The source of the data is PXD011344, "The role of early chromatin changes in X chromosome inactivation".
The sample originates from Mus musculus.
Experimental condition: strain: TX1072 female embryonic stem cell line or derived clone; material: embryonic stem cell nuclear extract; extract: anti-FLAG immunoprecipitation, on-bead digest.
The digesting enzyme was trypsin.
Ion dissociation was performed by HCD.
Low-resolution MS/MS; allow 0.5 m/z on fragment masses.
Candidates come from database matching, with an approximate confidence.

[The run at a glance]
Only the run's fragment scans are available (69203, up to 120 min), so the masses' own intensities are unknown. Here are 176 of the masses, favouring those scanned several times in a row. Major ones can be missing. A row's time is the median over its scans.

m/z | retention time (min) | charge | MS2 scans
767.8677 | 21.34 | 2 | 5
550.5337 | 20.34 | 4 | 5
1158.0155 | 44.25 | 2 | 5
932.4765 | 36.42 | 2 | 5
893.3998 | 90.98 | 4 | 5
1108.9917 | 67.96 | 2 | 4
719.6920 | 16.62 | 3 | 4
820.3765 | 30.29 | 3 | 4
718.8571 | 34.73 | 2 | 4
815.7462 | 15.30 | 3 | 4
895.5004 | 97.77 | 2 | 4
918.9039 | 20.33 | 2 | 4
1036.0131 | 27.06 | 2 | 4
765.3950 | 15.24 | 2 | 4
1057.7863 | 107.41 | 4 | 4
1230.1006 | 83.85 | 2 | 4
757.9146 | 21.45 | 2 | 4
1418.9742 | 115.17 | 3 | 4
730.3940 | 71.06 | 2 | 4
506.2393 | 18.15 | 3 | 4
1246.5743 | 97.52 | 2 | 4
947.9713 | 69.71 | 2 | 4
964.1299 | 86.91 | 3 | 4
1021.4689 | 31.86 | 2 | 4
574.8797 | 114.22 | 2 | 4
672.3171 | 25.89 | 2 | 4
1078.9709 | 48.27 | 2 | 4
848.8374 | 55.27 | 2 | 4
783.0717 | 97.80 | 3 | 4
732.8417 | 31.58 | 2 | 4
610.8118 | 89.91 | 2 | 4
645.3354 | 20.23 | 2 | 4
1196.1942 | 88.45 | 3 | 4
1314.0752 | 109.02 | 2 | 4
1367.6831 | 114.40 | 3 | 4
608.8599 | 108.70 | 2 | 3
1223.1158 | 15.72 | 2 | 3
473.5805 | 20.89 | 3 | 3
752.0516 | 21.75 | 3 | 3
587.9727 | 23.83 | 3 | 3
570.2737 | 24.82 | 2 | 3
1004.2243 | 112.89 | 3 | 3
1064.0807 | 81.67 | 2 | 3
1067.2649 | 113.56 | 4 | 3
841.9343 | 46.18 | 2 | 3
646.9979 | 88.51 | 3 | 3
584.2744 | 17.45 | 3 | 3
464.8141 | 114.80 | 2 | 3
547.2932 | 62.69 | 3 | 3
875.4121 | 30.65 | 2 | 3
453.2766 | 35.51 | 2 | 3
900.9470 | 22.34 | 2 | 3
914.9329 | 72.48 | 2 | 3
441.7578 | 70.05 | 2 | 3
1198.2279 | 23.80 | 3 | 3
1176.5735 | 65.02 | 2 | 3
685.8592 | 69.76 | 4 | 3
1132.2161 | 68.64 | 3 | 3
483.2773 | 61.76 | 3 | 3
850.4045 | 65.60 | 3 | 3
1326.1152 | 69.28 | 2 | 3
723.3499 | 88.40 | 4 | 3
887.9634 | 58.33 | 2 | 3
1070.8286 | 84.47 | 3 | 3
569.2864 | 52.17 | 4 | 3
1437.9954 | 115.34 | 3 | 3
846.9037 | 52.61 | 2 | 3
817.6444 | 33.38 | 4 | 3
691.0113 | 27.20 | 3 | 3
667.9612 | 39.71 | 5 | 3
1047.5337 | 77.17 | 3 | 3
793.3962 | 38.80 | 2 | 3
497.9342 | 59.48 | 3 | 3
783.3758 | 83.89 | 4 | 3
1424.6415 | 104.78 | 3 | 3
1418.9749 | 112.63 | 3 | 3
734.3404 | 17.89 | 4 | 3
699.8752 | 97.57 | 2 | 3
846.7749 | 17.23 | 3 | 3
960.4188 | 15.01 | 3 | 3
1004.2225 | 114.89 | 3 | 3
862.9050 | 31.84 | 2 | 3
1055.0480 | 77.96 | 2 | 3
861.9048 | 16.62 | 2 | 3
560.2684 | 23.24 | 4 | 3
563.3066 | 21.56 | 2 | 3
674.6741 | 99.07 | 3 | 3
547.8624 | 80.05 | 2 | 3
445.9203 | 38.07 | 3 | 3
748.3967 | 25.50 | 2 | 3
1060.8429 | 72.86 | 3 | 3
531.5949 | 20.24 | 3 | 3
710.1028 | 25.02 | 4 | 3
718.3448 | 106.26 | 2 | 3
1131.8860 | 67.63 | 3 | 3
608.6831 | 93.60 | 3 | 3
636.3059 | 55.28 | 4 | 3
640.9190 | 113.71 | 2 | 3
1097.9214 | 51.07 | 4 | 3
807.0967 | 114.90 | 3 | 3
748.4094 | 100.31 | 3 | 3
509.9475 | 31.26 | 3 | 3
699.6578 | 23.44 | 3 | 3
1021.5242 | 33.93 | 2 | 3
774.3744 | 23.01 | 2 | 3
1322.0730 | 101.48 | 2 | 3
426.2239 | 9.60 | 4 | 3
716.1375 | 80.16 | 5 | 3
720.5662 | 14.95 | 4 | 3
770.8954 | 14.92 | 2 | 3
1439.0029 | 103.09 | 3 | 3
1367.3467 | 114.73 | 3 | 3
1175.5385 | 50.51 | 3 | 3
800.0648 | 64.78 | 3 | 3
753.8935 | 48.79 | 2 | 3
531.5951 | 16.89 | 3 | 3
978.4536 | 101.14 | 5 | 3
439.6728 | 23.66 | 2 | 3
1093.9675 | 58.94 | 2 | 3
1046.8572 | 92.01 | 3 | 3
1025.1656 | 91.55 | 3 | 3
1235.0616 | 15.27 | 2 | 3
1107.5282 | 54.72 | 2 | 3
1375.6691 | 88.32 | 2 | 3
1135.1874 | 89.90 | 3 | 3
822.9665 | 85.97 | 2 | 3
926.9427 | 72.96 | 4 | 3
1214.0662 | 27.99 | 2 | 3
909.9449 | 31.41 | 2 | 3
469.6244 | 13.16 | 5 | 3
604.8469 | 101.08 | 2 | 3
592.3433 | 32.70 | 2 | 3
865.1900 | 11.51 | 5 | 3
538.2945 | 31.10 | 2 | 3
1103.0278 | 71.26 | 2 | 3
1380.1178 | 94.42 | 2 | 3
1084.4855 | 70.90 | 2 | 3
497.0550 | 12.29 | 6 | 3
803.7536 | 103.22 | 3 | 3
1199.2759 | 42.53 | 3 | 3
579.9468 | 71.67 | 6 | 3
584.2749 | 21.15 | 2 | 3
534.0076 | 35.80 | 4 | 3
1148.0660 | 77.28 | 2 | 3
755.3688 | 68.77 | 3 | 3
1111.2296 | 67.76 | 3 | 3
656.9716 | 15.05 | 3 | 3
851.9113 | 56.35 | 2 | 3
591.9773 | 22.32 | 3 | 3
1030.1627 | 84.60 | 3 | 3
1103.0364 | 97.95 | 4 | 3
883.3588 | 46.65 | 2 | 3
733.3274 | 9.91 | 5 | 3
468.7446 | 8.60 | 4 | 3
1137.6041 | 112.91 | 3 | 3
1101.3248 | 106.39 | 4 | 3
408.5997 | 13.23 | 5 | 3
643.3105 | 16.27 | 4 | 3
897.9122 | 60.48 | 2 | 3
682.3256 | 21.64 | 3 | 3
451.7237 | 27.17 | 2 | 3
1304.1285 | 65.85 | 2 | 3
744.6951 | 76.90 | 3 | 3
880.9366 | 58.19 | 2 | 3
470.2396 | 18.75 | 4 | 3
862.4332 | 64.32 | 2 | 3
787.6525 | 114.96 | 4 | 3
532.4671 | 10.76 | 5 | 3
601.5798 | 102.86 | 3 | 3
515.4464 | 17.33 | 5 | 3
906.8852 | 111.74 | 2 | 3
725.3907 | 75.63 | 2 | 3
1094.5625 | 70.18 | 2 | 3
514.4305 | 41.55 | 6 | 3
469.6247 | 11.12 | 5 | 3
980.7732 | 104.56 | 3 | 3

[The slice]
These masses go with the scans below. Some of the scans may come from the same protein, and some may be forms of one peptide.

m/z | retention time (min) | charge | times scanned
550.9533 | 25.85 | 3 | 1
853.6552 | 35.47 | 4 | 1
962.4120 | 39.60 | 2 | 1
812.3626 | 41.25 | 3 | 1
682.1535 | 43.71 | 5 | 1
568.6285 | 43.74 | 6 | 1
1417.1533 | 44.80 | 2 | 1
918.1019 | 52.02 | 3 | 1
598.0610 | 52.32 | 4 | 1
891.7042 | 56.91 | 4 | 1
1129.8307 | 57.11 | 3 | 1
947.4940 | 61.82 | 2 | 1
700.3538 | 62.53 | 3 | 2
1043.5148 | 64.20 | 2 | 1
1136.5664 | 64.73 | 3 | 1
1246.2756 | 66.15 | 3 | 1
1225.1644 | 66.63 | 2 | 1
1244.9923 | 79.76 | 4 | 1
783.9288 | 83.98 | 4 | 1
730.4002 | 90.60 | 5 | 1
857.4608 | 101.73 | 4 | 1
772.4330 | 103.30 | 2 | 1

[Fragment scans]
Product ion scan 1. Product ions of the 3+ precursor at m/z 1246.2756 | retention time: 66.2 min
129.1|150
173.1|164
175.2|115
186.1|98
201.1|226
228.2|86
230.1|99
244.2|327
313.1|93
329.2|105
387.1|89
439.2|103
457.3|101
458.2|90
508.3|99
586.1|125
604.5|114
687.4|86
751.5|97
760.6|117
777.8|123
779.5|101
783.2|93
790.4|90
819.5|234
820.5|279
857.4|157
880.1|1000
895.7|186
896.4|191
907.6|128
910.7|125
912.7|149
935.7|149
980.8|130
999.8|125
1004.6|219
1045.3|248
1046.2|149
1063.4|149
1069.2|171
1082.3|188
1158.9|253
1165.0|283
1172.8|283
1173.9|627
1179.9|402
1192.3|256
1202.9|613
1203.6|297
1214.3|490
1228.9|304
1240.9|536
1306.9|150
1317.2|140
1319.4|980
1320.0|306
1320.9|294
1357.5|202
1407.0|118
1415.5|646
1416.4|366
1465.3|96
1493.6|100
Top candidate: TVQGAFFGVPVYKDHENCISGEDITHNGIVYTPK at M+1, 0.80 or TVQGAFFGVPVYKDHENCISGEDITHN[+0.9840]GIVYTPK, 0.05 or another sequence or form, 0.15
A deamidated peptide is hard to tell from a heavier isotope of the unmodified one.
Ions assigned for the first candidate: 1415.5 = y25++ | 244.2 = y2 | 201.1 = b2 | 1004.6 = b10 | 1357.5 = y12 or y24-H2O++ | 173.1 = a2 or y3++ | 129.1 = y1-H2O | 1317.2 = y23++ | 907.6 = b9 | 604.5 = b6 | 329.2 = b3 | 439.2 = b5-H2O | 457.3 = b5 | 1493.6 = y27++ | 508.3 = y4 | 751.5 = b7 | 790.4 = b8-H2O

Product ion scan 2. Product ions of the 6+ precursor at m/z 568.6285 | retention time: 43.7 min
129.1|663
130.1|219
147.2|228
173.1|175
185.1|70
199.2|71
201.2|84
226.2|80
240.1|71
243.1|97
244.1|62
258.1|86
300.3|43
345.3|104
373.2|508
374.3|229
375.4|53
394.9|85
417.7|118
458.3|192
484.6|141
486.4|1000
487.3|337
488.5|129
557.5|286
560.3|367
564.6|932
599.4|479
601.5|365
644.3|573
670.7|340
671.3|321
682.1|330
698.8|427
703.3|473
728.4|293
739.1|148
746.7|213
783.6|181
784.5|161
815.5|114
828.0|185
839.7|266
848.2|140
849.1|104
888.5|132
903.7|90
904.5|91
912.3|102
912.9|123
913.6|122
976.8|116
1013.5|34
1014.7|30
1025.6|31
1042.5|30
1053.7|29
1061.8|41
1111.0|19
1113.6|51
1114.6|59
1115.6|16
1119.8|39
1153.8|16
Top candidate: RSELLESLNKDAVKEEDSLHWQRPGDVQK, 0.98
Ions assigned: 486.4 = b4 | 129.1 = a1 or y1-H2O | 373.2 = b3 | 599.4 = b5 | 487.3 = b4 13C | 682.1 = b18+++ | 728.4 = b6 | 557.5 = y9++ | 374.3 = y3 | 147.2 = y1 | 746.7 = y19+++ | 458.3 = a4 | 783.6 = b14-H2O++ or y13++ | 848.2 = y14++ or b15-H2O++ | 976.8 = y16++ | 815.5 = b7 | 345.3 = a3 | 912.3 = y15++ or b16-H2O++ | 258.1 = y2-NH3 | 226.2 = b2-H2O | 375.4 = y3 13C | 1113.6 = y9 | 300.3 = b5++ | 1061.8 = y18++ | 1013.5 = b18-H2O++ | 1025.6 = b9-NH3 | 1042.5 = b9

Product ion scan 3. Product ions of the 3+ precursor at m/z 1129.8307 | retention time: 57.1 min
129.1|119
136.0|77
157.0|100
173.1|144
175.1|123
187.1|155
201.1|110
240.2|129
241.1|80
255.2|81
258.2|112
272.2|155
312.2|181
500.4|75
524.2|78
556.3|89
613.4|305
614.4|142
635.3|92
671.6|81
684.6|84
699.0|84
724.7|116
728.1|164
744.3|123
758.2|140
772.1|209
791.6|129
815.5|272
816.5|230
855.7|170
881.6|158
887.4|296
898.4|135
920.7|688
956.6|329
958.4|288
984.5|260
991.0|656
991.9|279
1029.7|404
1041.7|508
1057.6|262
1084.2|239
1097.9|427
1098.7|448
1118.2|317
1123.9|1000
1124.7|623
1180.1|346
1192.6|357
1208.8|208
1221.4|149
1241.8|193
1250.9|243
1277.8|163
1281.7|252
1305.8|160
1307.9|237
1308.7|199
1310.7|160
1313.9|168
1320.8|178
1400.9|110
Top candidate: SLCSEDHDGYYTTTHEAGN[+0.9840]LYTLSDGLGNPR, 0.80 or another sequence or form, 0.20
Ions assigned: 1123.9 = prec-H2O+++ | 920.7 = b16++ | 1041.7 = b19++ | 1098.7 = b20++ | 1029.7 = y10 | 1192.6 = y11 | 1180.1 = b21++ | 613.4 = y6 | 887.4 = b8 | 958.4 = y18++ | 815.5 = y8 | 984.5 = b18++ | 1305.8 = y12 | 272.2 = y2 | 173.1 = a2 | 614.4 = y6 13C | 175.1 = y1 | 744.3 = a7 | 201.1 = b2 | 635.3 = b6 | 556.3 = y5 | 255.2 = y2-NH3 | 136.0 = imm(Y)

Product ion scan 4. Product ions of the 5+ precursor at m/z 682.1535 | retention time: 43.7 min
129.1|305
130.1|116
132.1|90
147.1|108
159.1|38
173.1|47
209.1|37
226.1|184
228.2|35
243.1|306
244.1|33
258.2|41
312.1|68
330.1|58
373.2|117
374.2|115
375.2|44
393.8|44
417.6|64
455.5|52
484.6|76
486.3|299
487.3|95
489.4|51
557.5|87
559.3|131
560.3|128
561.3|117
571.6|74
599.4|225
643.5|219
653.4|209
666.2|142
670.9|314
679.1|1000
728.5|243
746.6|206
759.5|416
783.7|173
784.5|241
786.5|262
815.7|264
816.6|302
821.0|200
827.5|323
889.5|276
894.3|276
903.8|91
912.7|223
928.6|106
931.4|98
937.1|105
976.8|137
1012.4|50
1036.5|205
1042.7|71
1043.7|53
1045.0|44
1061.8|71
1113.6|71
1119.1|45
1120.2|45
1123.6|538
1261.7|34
Same neutral mass as scan 2, in a different charge state and at about the same time. Recurring here: that scan's b7, b9, y1, y9, y9++, y16++, y18++ and y19+++.
Top candidate: RSELLESLNKDAVKEEDSLHWQRPGDVQK, 0.99
Ions assigned: 827.5 = y21+++ or b21+++ | 129.1 = a1 or y1-H2O | 486.3 = b4 | 815.7 = b7 | 728.5 = b6 | 599.4 = b5 | 912.7 = y15++ or b16-H2O++ | 643.5 = y6 or b11++ | 653.4 = b17+++ | 746.6 = y19+++ | 226.1 = b2-H2O | 783.7 = y13++ or b14-H2O++ | 976.8 = y16++ | 373.2 = b3 | 147.1 = y1 | 928.6 = b8 | 937.1 = y24+++ | 487.3 = b4 13C | 557.5 = y9++ | 1061.8 = y18++ | 1113.6 = y9 | 1042.7 = b9 | 1043.7 = b9 13C | 489.4 = y4 | 1012.4 = y26+++ | 1119.1 = y19++ | 258.2 = y2-NH3 | 159.1 = imm(W)

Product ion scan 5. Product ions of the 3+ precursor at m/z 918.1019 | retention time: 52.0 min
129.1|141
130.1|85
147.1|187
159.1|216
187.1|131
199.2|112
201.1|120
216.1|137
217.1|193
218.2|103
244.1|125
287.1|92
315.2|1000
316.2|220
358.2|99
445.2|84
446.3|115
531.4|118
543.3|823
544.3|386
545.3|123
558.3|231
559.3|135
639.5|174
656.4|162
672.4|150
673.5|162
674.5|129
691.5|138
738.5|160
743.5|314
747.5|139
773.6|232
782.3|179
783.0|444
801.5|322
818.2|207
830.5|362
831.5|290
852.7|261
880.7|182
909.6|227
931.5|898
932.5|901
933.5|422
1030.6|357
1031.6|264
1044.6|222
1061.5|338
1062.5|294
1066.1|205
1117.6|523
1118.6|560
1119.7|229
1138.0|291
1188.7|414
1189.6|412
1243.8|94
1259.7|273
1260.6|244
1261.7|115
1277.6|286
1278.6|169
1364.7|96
Top candidate: SRNSINEMESESQAASVTSSLPMPAK at M+1, 0.85 or another sequence or form, 0.15
Ions assigned: 315.2 = y3 | 932.5 = b8 | 931.5 = y9 | 543.3 = y5 | 1117.6 = y11 | 933.5 = b8 13C | 1188.7 = y12 | 544.3 = y5 13C | 830.5 = y8 | 1030.6 = y10 | 1061.5 = b9 | 801.5 = b7 | 743.5 = y7 | 1277.6 = b11 | 1259.7 = y13 or b11-H2O | 1031.6 = y10 13C | 773.6 = b14-H2O++ | 558.3 = b5 | 818.2 = b15++ | 147.1 = y1 | 782.3 = b14++ | 639.5 = b11++ | 1278.6 = b11 13C | 656.4 = y6 | 672.4 = b6 | 129.1 = y1-H2O | 216.1 = a2 | 244.1 = b2 | 531.4 = b9++ | 446.3 = y4 | 218.2 = y2 | 358.2 = b3 | 1364.7 = b12 | 445.2 = b4

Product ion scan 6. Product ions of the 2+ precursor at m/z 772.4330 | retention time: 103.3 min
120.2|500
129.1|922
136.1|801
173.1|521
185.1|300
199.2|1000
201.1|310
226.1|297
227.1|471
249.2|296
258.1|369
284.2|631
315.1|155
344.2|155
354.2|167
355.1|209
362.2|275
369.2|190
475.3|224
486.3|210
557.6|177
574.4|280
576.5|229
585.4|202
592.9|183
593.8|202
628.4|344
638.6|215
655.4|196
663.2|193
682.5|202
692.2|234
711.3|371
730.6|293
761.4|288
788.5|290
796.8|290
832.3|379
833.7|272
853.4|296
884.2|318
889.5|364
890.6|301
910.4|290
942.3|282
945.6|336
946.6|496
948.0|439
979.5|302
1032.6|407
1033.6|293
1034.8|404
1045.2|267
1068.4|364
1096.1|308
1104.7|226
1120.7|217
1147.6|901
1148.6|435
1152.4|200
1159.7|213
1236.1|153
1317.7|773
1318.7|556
Top candidate: ILGLDSLEEVLNTK, 0.99
Ions assigned: 199.2 = a2 | 129.1 = y1-H2O | 1147.6 = y10 | 1317.7 = y12 | 284.2 = b3 | 1318.7 = y12 13C | 227.1 = b2 | 1148.6 = y10 13C | 1032.6 = y9 | 832.3 = y7 | 945.6 = y8 | 1033.6 = y9 13C | 574.4 = y5 | 362.2 = y3 | 475.3 = y4 | 369.2 = a4 | 344.2 = y3-H2O

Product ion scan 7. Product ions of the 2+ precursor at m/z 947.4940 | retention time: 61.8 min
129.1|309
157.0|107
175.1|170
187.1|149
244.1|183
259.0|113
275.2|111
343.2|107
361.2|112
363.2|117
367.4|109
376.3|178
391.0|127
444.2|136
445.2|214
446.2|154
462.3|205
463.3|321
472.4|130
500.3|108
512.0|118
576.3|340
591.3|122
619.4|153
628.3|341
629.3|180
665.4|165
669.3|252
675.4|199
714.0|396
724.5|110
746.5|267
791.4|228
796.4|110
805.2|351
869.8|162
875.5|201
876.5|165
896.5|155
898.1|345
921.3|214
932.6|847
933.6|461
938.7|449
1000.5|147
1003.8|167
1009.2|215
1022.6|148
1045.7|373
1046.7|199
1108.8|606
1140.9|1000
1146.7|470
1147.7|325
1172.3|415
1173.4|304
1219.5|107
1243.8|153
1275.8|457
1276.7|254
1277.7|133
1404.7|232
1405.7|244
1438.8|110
Top candidate: VGEGFEETLGEAVISTKK, 0.50 or VGEGFEETLGEAVLSTKK, 0.50
The sequence fits with Ile and with Leu.
Ions assigned for the first candidate: 932.6 = y9 | 1146.7 = y11 | 933.6 = y9 13C | 1275.8 = y12 | 938.7 = prec-H2O++ | 1045.7 = y10 | 805.2 = y15++ | 898.1 = y17++ | 576.3 = y5 | 1147.7 = y11 13C | 463.3 = y4 | 129.1 = a2 | 746.5 = y7 | 1276.7 = y12 13C | 1405.7 = y13 13C | 1404.7 = y13 | 462.3 = a5 | 875.5 = y8 | 1046.7 = y10 13C | 675.4 = y6 | 376.3 = y3 | 619.4 = b6 | 591.3 = a6 | 275.2 = y2 | 1219.5 = b12 | 157.0 = b2 | 343.2 = b4

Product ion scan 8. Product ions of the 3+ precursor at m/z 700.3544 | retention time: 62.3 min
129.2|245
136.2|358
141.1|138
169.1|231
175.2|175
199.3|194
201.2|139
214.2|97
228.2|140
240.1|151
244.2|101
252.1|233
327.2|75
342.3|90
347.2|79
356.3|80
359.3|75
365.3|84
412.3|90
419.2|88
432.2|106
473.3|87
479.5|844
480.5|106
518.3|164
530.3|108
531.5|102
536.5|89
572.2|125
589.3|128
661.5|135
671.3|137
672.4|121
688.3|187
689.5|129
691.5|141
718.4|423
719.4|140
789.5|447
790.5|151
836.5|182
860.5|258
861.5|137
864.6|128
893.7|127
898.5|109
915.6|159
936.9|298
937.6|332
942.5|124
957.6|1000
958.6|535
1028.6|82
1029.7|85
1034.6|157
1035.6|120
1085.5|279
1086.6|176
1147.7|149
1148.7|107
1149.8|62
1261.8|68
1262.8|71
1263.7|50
Top candidate: SNCNVAVINVGAPAAGMNAAVR, 0.99
Ions assigned: 957.6 = y10 | 479.5 = y10++ | 958.6 = y10 13C | 789.5 = y8 | 718.4 = y7 | 1085.5 = y12 | 860.5 = y9 | 688.3 = b7 | 1086.6 = y12 13C | 175.2 = y1 | 518.3 = b5 | 915.6 = b9 | 790.5 = y8 13C | 691.5 = b15++ | 719.4 = y7 13C | 671.3 = b7-NH3 | 861.5 = y9 13C | 661.5 = y6 | 589.3 = b6 | 572.2 = b6-NH3 or b12++ | 530.3 = y5 | 536.5 = b11++ | 419.2 = b4 | 1028.6 = y11 | 327.2 = y3-H2O

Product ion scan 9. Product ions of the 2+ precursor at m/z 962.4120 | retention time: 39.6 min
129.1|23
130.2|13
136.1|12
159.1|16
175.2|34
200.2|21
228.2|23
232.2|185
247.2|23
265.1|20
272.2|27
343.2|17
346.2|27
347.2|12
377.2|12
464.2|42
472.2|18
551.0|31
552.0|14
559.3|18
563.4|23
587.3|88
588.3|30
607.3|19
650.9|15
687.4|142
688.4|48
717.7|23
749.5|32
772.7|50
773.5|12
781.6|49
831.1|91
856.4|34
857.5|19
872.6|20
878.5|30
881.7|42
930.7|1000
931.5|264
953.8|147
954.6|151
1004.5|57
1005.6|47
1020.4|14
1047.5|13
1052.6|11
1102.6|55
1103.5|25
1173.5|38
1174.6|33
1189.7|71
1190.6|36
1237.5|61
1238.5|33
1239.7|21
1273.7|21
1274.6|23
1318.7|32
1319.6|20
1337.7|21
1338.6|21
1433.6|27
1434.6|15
Top candidate: RDAEDAM[+15.9949]DAMDGAVLDGR, 0.80 or RDAEDAMDAM[+15.9949]DGAVLDGR, 0.15
The peaks do not settle the modification site.
Ions assigned for the first candidate: 232.2 = y2 | 953.8 = prec-H2O++ | 687.4 = y7 | 587.3 = b5 | 1237.5 = b11 | 1004.5 = y10 | 1102.6 = y11-NH3 | 688.4 = y7 13C | 175.2 = y1 | 1238.5 = b11 13C | 588.3 = b5 13C | 272.2 = b2 | 1103.5 = y11-NH3 13C | 129.1 = a1 | 1337.7 = y13 | 1338.6 = y13 13C | 472.2 = b4 | 343.2 = b3

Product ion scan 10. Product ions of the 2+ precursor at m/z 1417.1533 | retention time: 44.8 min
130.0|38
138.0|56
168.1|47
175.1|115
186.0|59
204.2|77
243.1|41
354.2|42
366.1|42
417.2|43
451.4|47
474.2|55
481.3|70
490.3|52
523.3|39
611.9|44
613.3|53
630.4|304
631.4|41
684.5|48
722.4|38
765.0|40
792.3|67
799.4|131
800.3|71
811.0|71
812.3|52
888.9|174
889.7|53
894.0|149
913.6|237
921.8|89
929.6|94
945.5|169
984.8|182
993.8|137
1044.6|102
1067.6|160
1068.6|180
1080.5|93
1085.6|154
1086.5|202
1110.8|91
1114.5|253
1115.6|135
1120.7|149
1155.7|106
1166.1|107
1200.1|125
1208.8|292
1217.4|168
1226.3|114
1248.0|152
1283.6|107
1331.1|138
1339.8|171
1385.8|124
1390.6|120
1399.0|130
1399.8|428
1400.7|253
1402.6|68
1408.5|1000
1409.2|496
Top candidate: FHDKRDAEDAMDAMDGAVLDGRELR, 0.90
Ions assigned: 1408.5 = prec-H2O++ | 630.4 = y5 | 1114.5 = b9 | 1086.5 = a9 | 1068.6 = y10-NH3 | 1067.6 = y10-H2O | 1085.6 = y10 | 1115.6 = b9 13C | 799.4 = b6 | 175.1 = y1 | 800.3 = b6 13C | 1402.6 = y13 | 613.3 = y5-NH3 | 684.5 = b5 | 417.2 = y3 | 631.4 = y5 13C

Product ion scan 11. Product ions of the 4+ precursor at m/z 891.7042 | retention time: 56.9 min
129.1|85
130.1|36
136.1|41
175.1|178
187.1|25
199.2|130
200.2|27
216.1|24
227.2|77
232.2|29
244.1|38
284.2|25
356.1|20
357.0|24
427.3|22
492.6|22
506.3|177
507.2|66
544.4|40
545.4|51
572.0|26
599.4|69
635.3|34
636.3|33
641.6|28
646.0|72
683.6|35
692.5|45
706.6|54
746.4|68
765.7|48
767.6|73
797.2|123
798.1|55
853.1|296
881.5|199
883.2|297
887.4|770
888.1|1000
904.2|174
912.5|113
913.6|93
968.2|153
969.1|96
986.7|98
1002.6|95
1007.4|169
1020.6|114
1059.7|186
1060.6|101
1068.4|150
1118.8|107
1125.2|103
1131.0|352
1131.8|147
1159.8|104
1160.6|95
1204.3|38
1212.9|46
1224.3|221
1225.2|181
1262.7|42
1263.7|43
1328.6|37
Top candidate: [+42.0106]-SYGRPPPDVEGMTSLKVDNLTYRTSPDTLRR, 0.99
Ions assigned: 887.4 = prec-H2O++++ | 1131.0 = b30+++ | 175.1 = y1 | 506.3 = b4 | 904.2 = y15++ | 1007.4 = b27+++ | 968.2 = y16++ | 1068.4 = y18++ | 797.2 = y13++ or b7 | 1020.6 = y27+++ | 912.5 = b8 | 1118.8 = y19++ | 986.7 = b18++ | 599.4 = b11++ | 507.2 = b4 13C | 545.4 = y4 | 1212.9 = y21++ | 136.1 = imm(Y) | 1328.6 = b12 | 427.3 = y3-NH3

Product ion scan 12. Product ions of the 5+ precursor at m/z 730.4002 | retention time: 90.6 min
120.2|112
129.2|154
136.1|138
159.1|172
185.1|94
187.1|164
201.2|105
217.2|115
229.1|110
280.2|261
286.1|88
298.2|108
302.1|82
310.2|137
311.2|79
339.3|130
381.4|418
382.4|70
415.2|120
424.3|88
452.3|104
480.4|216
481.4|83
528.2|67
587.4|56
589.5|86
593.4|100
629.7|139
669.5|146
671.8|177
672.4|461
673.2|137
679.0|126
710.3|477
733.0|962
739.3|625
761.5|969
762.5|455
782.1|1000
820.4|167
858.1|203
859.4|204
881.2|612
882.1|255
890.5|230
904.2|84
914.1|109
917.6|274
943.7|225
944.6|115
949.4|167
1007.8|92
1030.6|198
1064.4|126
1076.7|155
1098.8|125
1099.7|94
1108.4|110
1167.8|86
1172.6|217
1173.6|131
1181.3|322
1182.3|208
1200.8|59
Top candidate: NRIFQWQNIHLAGGLHQLSFPLSVEPALGIYK at M+1, 0.98
Ions assigned: 761.5 = y7 | 733.0 = y21+++ or b19-H2O+++ | 672.4 = b17+++ | 762.5 = y7 13C | 381.4 = y7++ | 1181.3 = b20++ | 890.5 = y8 | 943.7 = b16++ | 480.4 = y4 | 858.1 = b22+++ | 159.1 = imm(W) | 820.4 = b21+++ | 1076.7 = y10 | 129.2 = y1-H2O | 669.5 = b10++ | 136.1 = imm(Y) | 310.2 = y2 | 1064.4 = b18++ | 120.2 = imm(F) | 593.4 = y5 | 1007.8 = b17++ | 1167.8 = b31+++ | 481.4 = y4 13C | 1200.8 = b9

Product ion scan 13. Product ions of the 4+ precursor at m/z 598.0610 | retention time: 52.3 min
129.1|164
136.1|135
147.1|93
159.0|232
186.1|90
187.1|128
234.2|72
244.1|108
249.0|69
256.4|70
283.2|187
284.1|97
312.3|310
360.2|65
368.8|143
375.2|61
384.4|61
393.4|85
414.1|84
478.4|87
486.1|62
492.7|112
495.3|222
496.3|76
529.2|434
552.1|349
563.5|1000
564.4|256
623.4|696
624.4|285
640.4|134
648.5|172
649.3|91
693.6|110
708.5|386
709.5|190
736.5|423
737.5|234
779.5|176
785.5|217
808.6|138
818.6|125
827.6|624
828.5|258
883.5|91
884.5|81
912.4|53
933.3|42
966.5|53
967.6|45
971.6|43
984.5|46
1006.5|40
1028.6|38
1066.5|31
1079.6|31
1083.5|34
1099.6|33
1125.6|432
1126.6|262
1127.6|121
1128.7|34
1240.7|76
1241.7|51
Top candidate: GRPALQLPGQMDPGWHVSSVTR, 0.99
Ions assigned: 563.5 = y10++ | 623.4 = b6 | 827.6 = y15++ | 1125.6 = y10 | 736.5 = b7 | 708.5 = a7 | 552.1 = y15+++ | 312.3 = b6++ | 624.4 = b6 13C | 1126.6 = y10 13C | 737.5 = b7 13C | 159.0 = imm(W) | 495.3 = b5 | 785.5 = y7 | 283.2 = a3 | 648.5 = y6 | 368.8 = b7++ | 818.6 = y15-H2O++ | 649.3 = y6 13C | 186.1 = a2 | 478.4 = b5-NH3 | 393.4 = y7++ | 1240.7 = y11 | 496.3 = b5 13C | 375.2 = y3 | 1241.7 = y11 13C | 971.6 = y8 | 1028.6 = y9 | 1079.6 = y20-H2O++

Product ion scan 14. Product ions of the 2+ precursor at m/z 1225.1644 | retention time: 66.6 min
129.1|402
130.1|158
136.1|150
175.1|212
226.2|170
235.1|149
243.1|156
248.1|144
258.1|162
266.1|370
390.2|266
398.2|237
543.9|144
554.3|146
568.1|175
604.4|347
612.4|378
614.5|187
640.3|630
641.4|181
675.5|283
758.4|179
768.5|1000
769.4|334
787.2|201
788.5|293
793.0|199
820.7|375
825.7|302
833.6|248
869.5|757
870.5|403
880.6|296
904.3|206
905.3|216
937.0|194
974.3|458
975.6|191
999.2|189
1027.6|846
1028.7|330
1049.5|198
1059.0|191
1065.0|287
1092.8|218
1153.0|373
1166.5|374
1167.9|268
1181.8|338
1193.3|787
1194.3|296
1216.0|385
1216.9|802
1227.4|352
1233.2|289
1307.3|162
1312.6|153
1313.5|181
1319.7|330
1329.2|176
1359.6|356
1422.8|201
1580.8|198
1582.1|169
Top candidate: LEFLHKTPVEEVPAAIAPFQGR, 0.99
Ions assigned: 768.5 = b6 | 1027.6 = y10 | 869.5 = b7 | 640.3 = b5 | 974.3 = y18++ | 870.5 = b7 13C | 1216.0 = prec-H2O++ | 612.4 = a5 | 604.4 = y5 | 769.4 = b6 13C | 1028.7 = y10 13C | 788.5 = y7 | 675.5 = y6 | 390.2 = b3 | 175.1 = y1 | 1422.8 = b12 | 1580.8 = y15 | 641.4 = b5 13C | 243.1 = b2

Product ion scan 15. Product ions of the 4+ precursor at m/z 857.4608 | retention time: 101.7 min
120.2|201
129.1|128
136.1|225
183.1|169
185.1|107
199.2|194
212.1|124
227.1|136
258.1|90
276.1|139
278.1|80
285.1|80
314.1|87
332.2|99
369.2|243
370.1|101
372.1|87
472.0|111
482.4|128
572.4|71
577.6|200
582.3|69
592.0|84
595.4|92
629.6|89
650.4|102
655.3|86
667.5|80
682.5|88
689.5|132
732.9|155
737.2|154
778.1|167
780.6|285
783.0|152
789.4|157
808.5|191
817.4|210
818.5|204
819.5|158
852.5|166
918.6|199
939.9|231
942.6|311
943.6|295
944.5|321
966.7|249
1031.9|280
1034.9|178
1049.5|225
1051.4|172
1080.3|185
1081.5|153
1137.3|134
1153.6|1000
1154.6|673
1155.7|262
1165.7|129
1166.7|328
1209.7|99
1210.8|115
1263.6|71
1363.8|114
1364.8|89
Top candidate: LLEGEETRFSTGGLSISGLNPLPNPSYLLPPR at M+2, 0.90
Ions assigned: 1153.6 = y10 | 1154.6 = y10 13C | 1166.7 = y23-H2O++ | 942.6 = y8 | 1031.9 = b20++ | 369.2 = y3 | 136.1 = imm(Y) | 120.2 = imm(F) | 199.2 = a2 | 1080.3 = b21++ | 852.5 = prec-H2O++++ | 789.4 = b15++ | 227.1 = b2 | 689.5 = b13++ | 482.4 = y4 | 1363.8 = y12 | 472.0 = y8++ | 185.1 = y3++ | 595.4 = y5 | 1364.8 = y12 13C | 682.5 = y12++ | 1263.6 = b11 | 582.3 = b10++

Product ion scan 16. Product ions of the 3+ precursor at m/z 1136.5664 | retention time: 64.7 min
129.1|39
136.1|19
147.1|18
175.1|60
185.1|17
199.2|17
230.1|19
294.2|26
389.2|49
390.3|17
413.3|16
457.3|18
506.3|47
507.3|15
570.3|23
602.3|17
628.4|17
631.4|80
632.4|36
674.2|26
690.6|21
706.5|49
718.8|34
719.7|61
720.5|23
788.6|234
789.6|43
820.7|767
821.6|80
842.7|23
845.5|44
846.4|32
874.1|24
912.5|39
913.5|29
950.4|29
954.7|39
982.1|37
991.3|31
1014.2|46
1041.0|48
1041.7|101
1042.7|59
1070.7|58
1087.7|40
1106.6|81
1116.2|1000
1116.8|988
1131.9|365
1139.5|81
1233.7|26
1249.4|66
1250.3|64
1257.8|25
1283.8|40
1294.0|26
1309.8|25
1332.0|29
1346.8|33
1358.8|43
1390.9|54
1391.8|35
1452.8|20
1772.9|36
Top candidate: [+42.0106]-SYGRPPPDVEGMTSLKVDNLTYRTSPDTLR, 0.30 or another sequence or form, 0.70
Ions assigned: 631.4 = y16+++ | 175.1 = y1 | 389.2 = y3 | 506.3 = b4 | 912.5 = b8 | 913.5 = b8 13C | 136.1 = imm(Y) | 390.3 = y3 13C | 507.3 = b4 13C

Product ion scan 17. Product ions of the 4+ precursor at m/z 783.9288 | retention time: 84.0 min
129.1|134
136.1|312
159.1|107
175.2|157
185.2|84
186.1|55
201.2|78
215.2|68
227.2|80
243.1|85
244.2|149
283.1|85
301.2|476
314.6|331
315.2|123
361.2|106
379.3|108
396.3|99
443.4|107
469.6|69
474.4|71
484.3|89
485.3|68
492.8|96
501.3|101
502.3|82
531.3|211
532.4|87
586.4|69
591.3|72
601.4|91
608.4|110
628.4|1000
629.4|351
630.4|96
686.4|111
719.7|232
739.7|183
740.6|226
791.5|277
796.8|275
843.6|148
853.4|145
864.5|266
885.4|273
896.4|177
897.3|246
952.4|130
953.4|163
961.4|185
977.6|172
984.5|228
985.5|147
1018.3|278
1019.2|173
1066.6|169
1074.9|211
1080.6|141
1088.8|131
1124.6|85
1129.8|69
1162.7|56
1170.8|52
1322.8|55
Top candidate: KNNQTNGQVLNESLIASLQHSLQLSLPGK at M+1, 0.85 or KNNQTNGQVLNESLIASLQHSLQ[+0.9840]LSLPGK, 0.10
A deamidated peptide is hard to tell from a heavier isotope of the unmodified one.
Ions assigned for the first candidate: 301.2 = y3 | 1018.3 = y19++ or b19-H2O++ | 796.8 = y15++ | 885.4 = b8 | 984.5 = b9 | 1074.9 = y20++ | 961.4 = y18++ | 896.4 = y17++ | 985.5 = b9 13C | 853.4 = y16++ | 1080.6 = b10-NH3 | 129.1 = y1-H2O | 379.3 = b7++ | 443.4 = b8++ | 501.3 = y5 | 396.3 = y4-H2O | 492.8 = b9++ | 1124.6 = y21++ | 243.1 = b2 or b4++ | 283.1 = y3-H2O | 586.4 = b5 | 215.2 = a2 | 1322.8 = b12-H2O

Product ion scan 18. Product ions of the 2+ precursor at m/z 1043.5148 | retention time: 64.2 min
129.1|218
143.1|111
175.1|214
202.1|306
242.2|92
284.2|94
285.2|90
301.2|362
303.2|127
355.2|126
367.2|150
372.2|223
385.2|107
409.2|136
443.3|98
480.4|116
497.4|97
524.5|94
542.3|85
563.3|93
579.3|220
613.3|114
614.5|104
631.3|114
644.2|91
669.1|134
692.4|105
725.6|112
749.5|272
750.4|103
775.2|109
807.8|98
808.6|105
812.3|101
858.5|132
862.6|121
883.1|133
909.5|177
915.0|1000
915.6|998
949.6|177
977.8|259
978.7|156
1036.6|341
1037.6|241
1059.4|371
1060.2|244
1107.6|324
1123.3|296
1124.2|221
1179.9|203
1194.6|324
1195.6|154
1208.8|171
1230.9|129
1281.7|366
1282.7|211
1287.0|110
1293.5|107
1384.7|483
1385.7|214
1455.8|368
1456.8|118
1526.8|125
Top candidate: SNVASTAACSSASSLGLGLAYR, 0.99
Ions assigned: 1384.7 = y14 | 1455.8 = y15 | 1281.7 = y13 | 301.2 = b3 | 1036.6 = y10 | 1107.6 = y11 | 1194.6 = y12 | 202.1 = b2 | 749.5 = y7 | 1037.6 = y10 13C | 372.2 = b4 | 579.3 = y5 | 175.1 = y1 | 1385.7 = y14 13C | 1282.7 = y13 13C | 949.6 = y9 | 1195.6 = y12 13C | 409.2 = y3 | 355.2 = b4-NH3 | 1526.8 = y16 | 862.6 = y8 | 1456.8 = y15 13C | 613.3 = b7-H2O | 631.3 = b7 | 692.4 = y6 | 750.4 = y7 13C | 284.2 = b3-NH3 | 542.3 = b6-H2O

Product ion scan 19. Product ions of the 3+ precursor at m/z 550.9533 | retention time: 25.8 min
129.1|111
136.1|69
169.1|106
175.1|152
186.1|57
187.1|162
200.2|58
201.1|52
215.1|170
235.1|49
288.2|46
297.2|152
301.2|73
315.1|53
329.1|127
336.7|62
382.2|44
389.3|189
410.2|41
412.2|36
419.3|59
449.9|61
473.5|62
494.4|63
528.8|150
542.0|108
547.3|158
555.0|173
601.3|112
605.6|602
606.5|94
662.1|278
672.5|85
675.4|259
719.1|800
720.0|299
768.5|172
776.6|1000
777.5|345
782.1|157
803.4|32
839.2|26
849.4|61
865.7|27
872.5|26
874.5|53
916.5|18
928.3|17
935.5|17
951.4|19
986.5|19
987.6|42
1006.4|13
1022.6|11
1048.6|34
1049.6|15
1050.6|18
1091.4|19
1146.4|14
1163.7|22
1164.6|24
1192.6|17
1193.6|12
Top candidate: VDNLTYRTSPDTLR, 0.99
Ions assigned: 776.6 = y13++ | 719.1 = y12++ | 605.6 = y10++ | 662.1 = y11++ | 389.3 = y3 | 555.0 = y9++ | 215.1 = b2 | 187.1 = a2 | 175.1 = y1 | 329.1 = b3 | 601.3 = y5 | 136.1 = imm(Y) | 288.2 = y2 | 1050.6 = b9

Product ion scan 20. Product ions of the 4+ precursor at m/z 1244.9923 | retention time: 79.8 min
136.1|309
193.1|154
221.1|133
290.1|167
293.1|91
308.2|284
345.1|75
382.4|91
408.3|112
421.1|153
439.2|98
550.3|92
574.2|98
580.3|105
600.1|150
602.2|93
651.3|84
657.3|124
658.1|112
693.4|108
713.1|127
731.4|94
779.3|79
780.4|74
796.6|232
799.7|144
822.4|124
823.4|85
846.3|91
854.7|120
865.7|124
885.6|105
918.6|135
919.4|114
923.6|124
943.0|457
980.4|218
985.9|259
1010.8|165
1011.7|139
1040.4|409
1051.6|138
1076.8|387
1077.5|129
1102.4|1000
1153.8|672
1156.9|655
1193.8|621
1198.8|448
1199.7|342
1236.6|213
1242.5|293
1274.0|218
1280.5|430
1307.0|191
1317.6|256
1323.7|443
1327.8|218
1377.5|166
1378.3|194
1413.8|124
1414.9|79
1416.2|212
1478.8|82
Top candidate: GYSMYEDYENEQYGEYEGDEEEDMGKEDYDDFTKELNQYR at M+1, 0.85 or another sequence or form, 0.15
Ions assigned: 1102.4 = y27+++ | 1156.9 = y28+++ | 943.0 = y23+++ | 1198.8 = y9 | 1323.7 = y32+++ | 1280.5 = y31+++ | 1040.4 = y25+++ | 1076.8 = y17++ | 1199.7 = y9 13C | 136.1 = imm(Y) | 1242.5 = y30+++ | 308.2 = b3 | 985.9 = y24+++ | 796.6 = y12++ | 1327.8 = y21++ | 1416.2 = y34+++ | 290.1 = b3-H2O | 193.1 = a2 | 421.1 = b4-H2O | 600.1 = y9++ | 1051.6 = y8 | 918.6 = y14++ | 221.1 = b2 | 713.1 = b6-H2O | 657.3 = y10++ | 1413.8 = y23++ | 822.4 = y6 | 693.4 = y5 | 885.6 = y21+++ | 580.3 = y4 | 439.2 = b4 | 574.2 = a5 | 731.4 = b6 | 602.2 = b5 | 846.3 = b7 | 823.4 = y6 13C

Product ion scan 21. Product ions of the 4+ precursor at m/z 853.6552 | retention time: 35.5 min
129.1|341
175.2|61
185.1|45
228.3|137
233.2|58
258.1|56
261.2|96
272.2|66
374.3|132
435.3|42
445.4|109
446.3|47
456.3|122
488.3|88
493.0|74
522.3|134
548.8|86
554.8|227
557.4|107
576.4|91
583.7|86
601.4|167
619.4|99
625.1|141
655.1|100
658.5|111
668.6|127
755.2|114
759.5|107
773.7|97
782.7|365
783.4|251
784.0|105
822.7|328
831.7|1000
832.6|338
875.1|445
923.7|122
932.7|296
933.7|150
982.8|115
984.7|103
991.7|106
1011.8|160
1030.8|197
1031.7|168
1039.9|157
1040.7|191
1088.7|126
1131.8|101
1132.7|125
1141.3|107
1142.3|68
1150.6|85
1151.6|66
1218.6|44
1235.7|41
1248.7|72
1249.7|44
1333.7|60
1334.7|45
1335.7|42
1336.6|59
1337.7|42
Top candidate: KVPYLASSPSTSDGGTDSPGTASPS[+79.9663]PTKTTPSPR, 0.95
Ions assigned: 831.7 = y16++ | 875.1 = y17++ | 782.7 = y16-H3PO4++ | 932.7 = y18++ | 601.4 = b5 | 1011.8 = y20++ | 1039.9 = y21++ | 625.1 = y11++ | 228.3 = b2 | 668.6 = y12++ | 1088.7 = y22-H2O++ | 456.3 = y4 | 923.7 = y18-H2O++ | 658.5 = y6 | 557.4 = y5 | 1141.3 = y23++ | 759.5 = b7 | 984.7 = y9 | 655.1 = y13-H3PO4++ | 619.4 = y12-H3PO4++ | 488.3 = b4 | 583.7 = y17+++ | 1150.6 = y11-H3PO4 | 493.0 = y9++ | 1248.7 = y11 | 272.2 = y2 | 175.2 = y1 | 1333.7 = b13 | 1334.7 = b13 13C | 1249.7 = y11 13C | 1218.6 = b12

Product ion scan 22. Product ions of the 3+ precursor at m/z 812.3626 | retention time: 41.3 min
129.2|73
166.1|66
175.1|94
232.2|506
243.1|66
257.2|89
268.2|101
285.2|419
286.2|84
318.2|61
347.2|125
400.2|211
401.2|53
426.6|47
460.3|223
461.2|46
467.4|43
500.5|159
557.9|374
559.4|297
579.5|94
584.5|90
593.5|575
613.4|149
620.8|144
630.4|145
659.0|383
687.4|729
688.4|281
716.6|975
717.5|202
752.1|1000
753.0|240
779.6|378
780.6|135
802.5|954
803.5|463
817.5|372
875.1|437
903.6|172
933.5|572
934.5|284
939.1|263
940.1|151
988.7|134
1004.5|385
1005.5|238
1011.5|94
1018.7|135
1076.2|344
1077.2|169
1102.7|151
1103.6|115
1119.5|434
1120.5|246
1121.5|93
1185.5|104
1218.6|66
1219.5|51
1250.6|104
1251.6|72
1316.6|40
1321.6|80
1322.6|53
Compared with scan 10, the neutral mass is about 398.23 Da lighter. The peaks in common include scan 10's y1. Shifted by that mass: scan 10's y5 to 232.2 (y2 here), y10 to 687.4 (y7 here), y13 to 1004.5 (y10 here).
Top candidate: FHDKRDAEDAMDAMDGAVLDGR, 0.99
Ions assigned: 752.1 = b13++ | 716.6 = b12++ | 802.5 = y8 | 687.4 = y7 | 593.5 = b10++ | 933.5 = y9 | 232.2 = y2 | 803.5 = y8 13C | 875.1 = b15++ | 1119.5 = y11 | 285.2 = b2 | 1004.5 = y10 | 659.0 = b11++ | 557.9 = b9++ | 817.5 = b14++ | 1076.2 = y20++ | 559.4 = y5 | 934.5 = y9 13C | 688.4 = y7 13C | 939.1 = b17++ | 1120.5 = y11 13C | 1005.5 = y10 13C | 460.3 = y4 | 400.2 = b3 | 903.6 = b16++ | 500.5 = b8++ | 1102.7 = b20++ | 613.4 = y6-NH3 | 630.4 = y6 | 1018.7 = y19++ | 988.7 = b18++ | 347.2 = y3 | 1250.6 = y12 | 1185.5 = b10 | 175.1 = y1 | 257.2 = a2 | 1321.6 = y13 | 1251.6 = y12 13C | 1322.6 = y13 13C | 401.2 = b3 13C | 461.2 = y4 13C | 467.4 = y9++ | 1316.6 = b11

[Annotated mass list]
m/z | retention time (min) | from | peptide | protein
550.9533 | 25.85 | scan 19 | VDNLTYRTSPDTLR | Srsf2
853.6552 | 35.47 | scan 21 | KVPYLASSPSTSDGGTDSPGTASPS[+79.9663]PTKTTPSPR | Kctd3
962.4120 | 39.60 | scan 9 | RDAEDAM[+15.9949]DAMDGAVLDGR (site uncertain) | Srsf2
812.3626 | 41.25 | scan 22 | FHDKRDAEDAMDAMDGAVLDGR | Srsf2
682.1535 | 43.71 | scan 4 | RSELLESLNKDAVKEEDSLHWQRPGDVQK | Pzp
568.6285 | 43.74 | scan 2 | RSELLESLNKDAVKEEDSLHWQRPGDVQK | Pzp
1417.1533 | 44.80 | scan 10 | FHDKRDAEDAMDAMDGAVLDGRELR | Srsf2
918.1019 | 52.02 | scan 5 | SRNSINEMESESQAASVTSSLPMPAK at M+1 | Nhsl1
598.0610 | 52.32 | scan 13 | GRPALQLPGQMDPGWHVSSVTR | Cdkl5
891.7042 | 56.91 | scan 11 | [+42.0106]-SYGRPPPDVEGMTSLKVDNLTYRTSPDTLRR | Srsf2
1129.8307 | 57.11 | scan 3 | SLCSEDHDGYYTTTHEAGN[+0.9840]LYTLSDGLGNPR (uncertain) | Nhsl1, if the peptide is right
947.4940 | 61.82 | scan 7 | VGEGFEETLGEAVISTKK (I or L uncertain) | Ina
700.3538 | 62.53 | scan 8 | SNCNVAVINVGAPAAGMNAAVR | Pfkp
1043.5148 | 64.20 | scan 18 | SNVASTAACSSASSLGLGLAYR | Ina
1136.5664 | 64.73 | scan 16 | [+42.0106]-SYGRPPPDVEGMTSLKVDNLTYRTSPDTLR (only a guess) | Srsf2, if the peptide is right
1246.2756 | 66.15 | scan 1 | TVQGAFFGVPVYKDHENCISGEDITHNGIVYTPK at M+1 (uncertain) | Pzp
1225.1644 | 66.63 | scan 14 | LEFLHKTPVEEVPAAIAPFQGR | Sf3b3
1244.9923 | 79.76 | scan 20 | GYSMYEDYENEQYGEYEGDEEEDMGKEDYDDFTKELNQYR at M+1 | Zc3h4
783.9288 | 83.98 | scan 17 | KNNQTNGQVLNESLIASLQHSLQLSLPGK at M+1 | Nhsl1
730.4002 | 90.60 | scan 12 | NRIFQWQNIHLAGGLHQLSFPLSVEPALGIYK at M+1 | Pzp
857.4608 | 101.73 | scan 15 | LLEGEETRFSTGGLSISGLNPLPNPSYLLPPR at M+2 | Ina
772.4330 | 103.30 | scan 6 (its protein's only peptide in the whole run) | ILGLDSLEEVLNTK | Depdc1b (rests on one peptide)

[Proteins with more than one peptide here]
- Scans 1, 2, 4 and 12: 3 peptides of Pregnancy zone protein (Pzp, Q61838). These scans cover residues 171-202, 625-658 and 1175-1203 of its 1495 residues.
- Scans 5 and 17: 2 peptides of NHS-like protein 1 (Nhsl1, Q8CAF4). These scans cover residues 681-709 and 1112-1137 of its 1587 residues. Scan 3 may belong here too.
- Scans 7, 15 and 18: 3 peptides of Alpha-internexin (Ina, P46660). These scans cover residues 46-67, 399-430 and 468-485 of its 501 residues.
- Scans 9, 10, 11, 19 and 22: 5 peptides of Serine/arginine-rich splicing factor 2 (Srsf2, Q62093). These scans cover residues 2-32 and 62-86 of its 221 residues. Scan 16 may belong here too.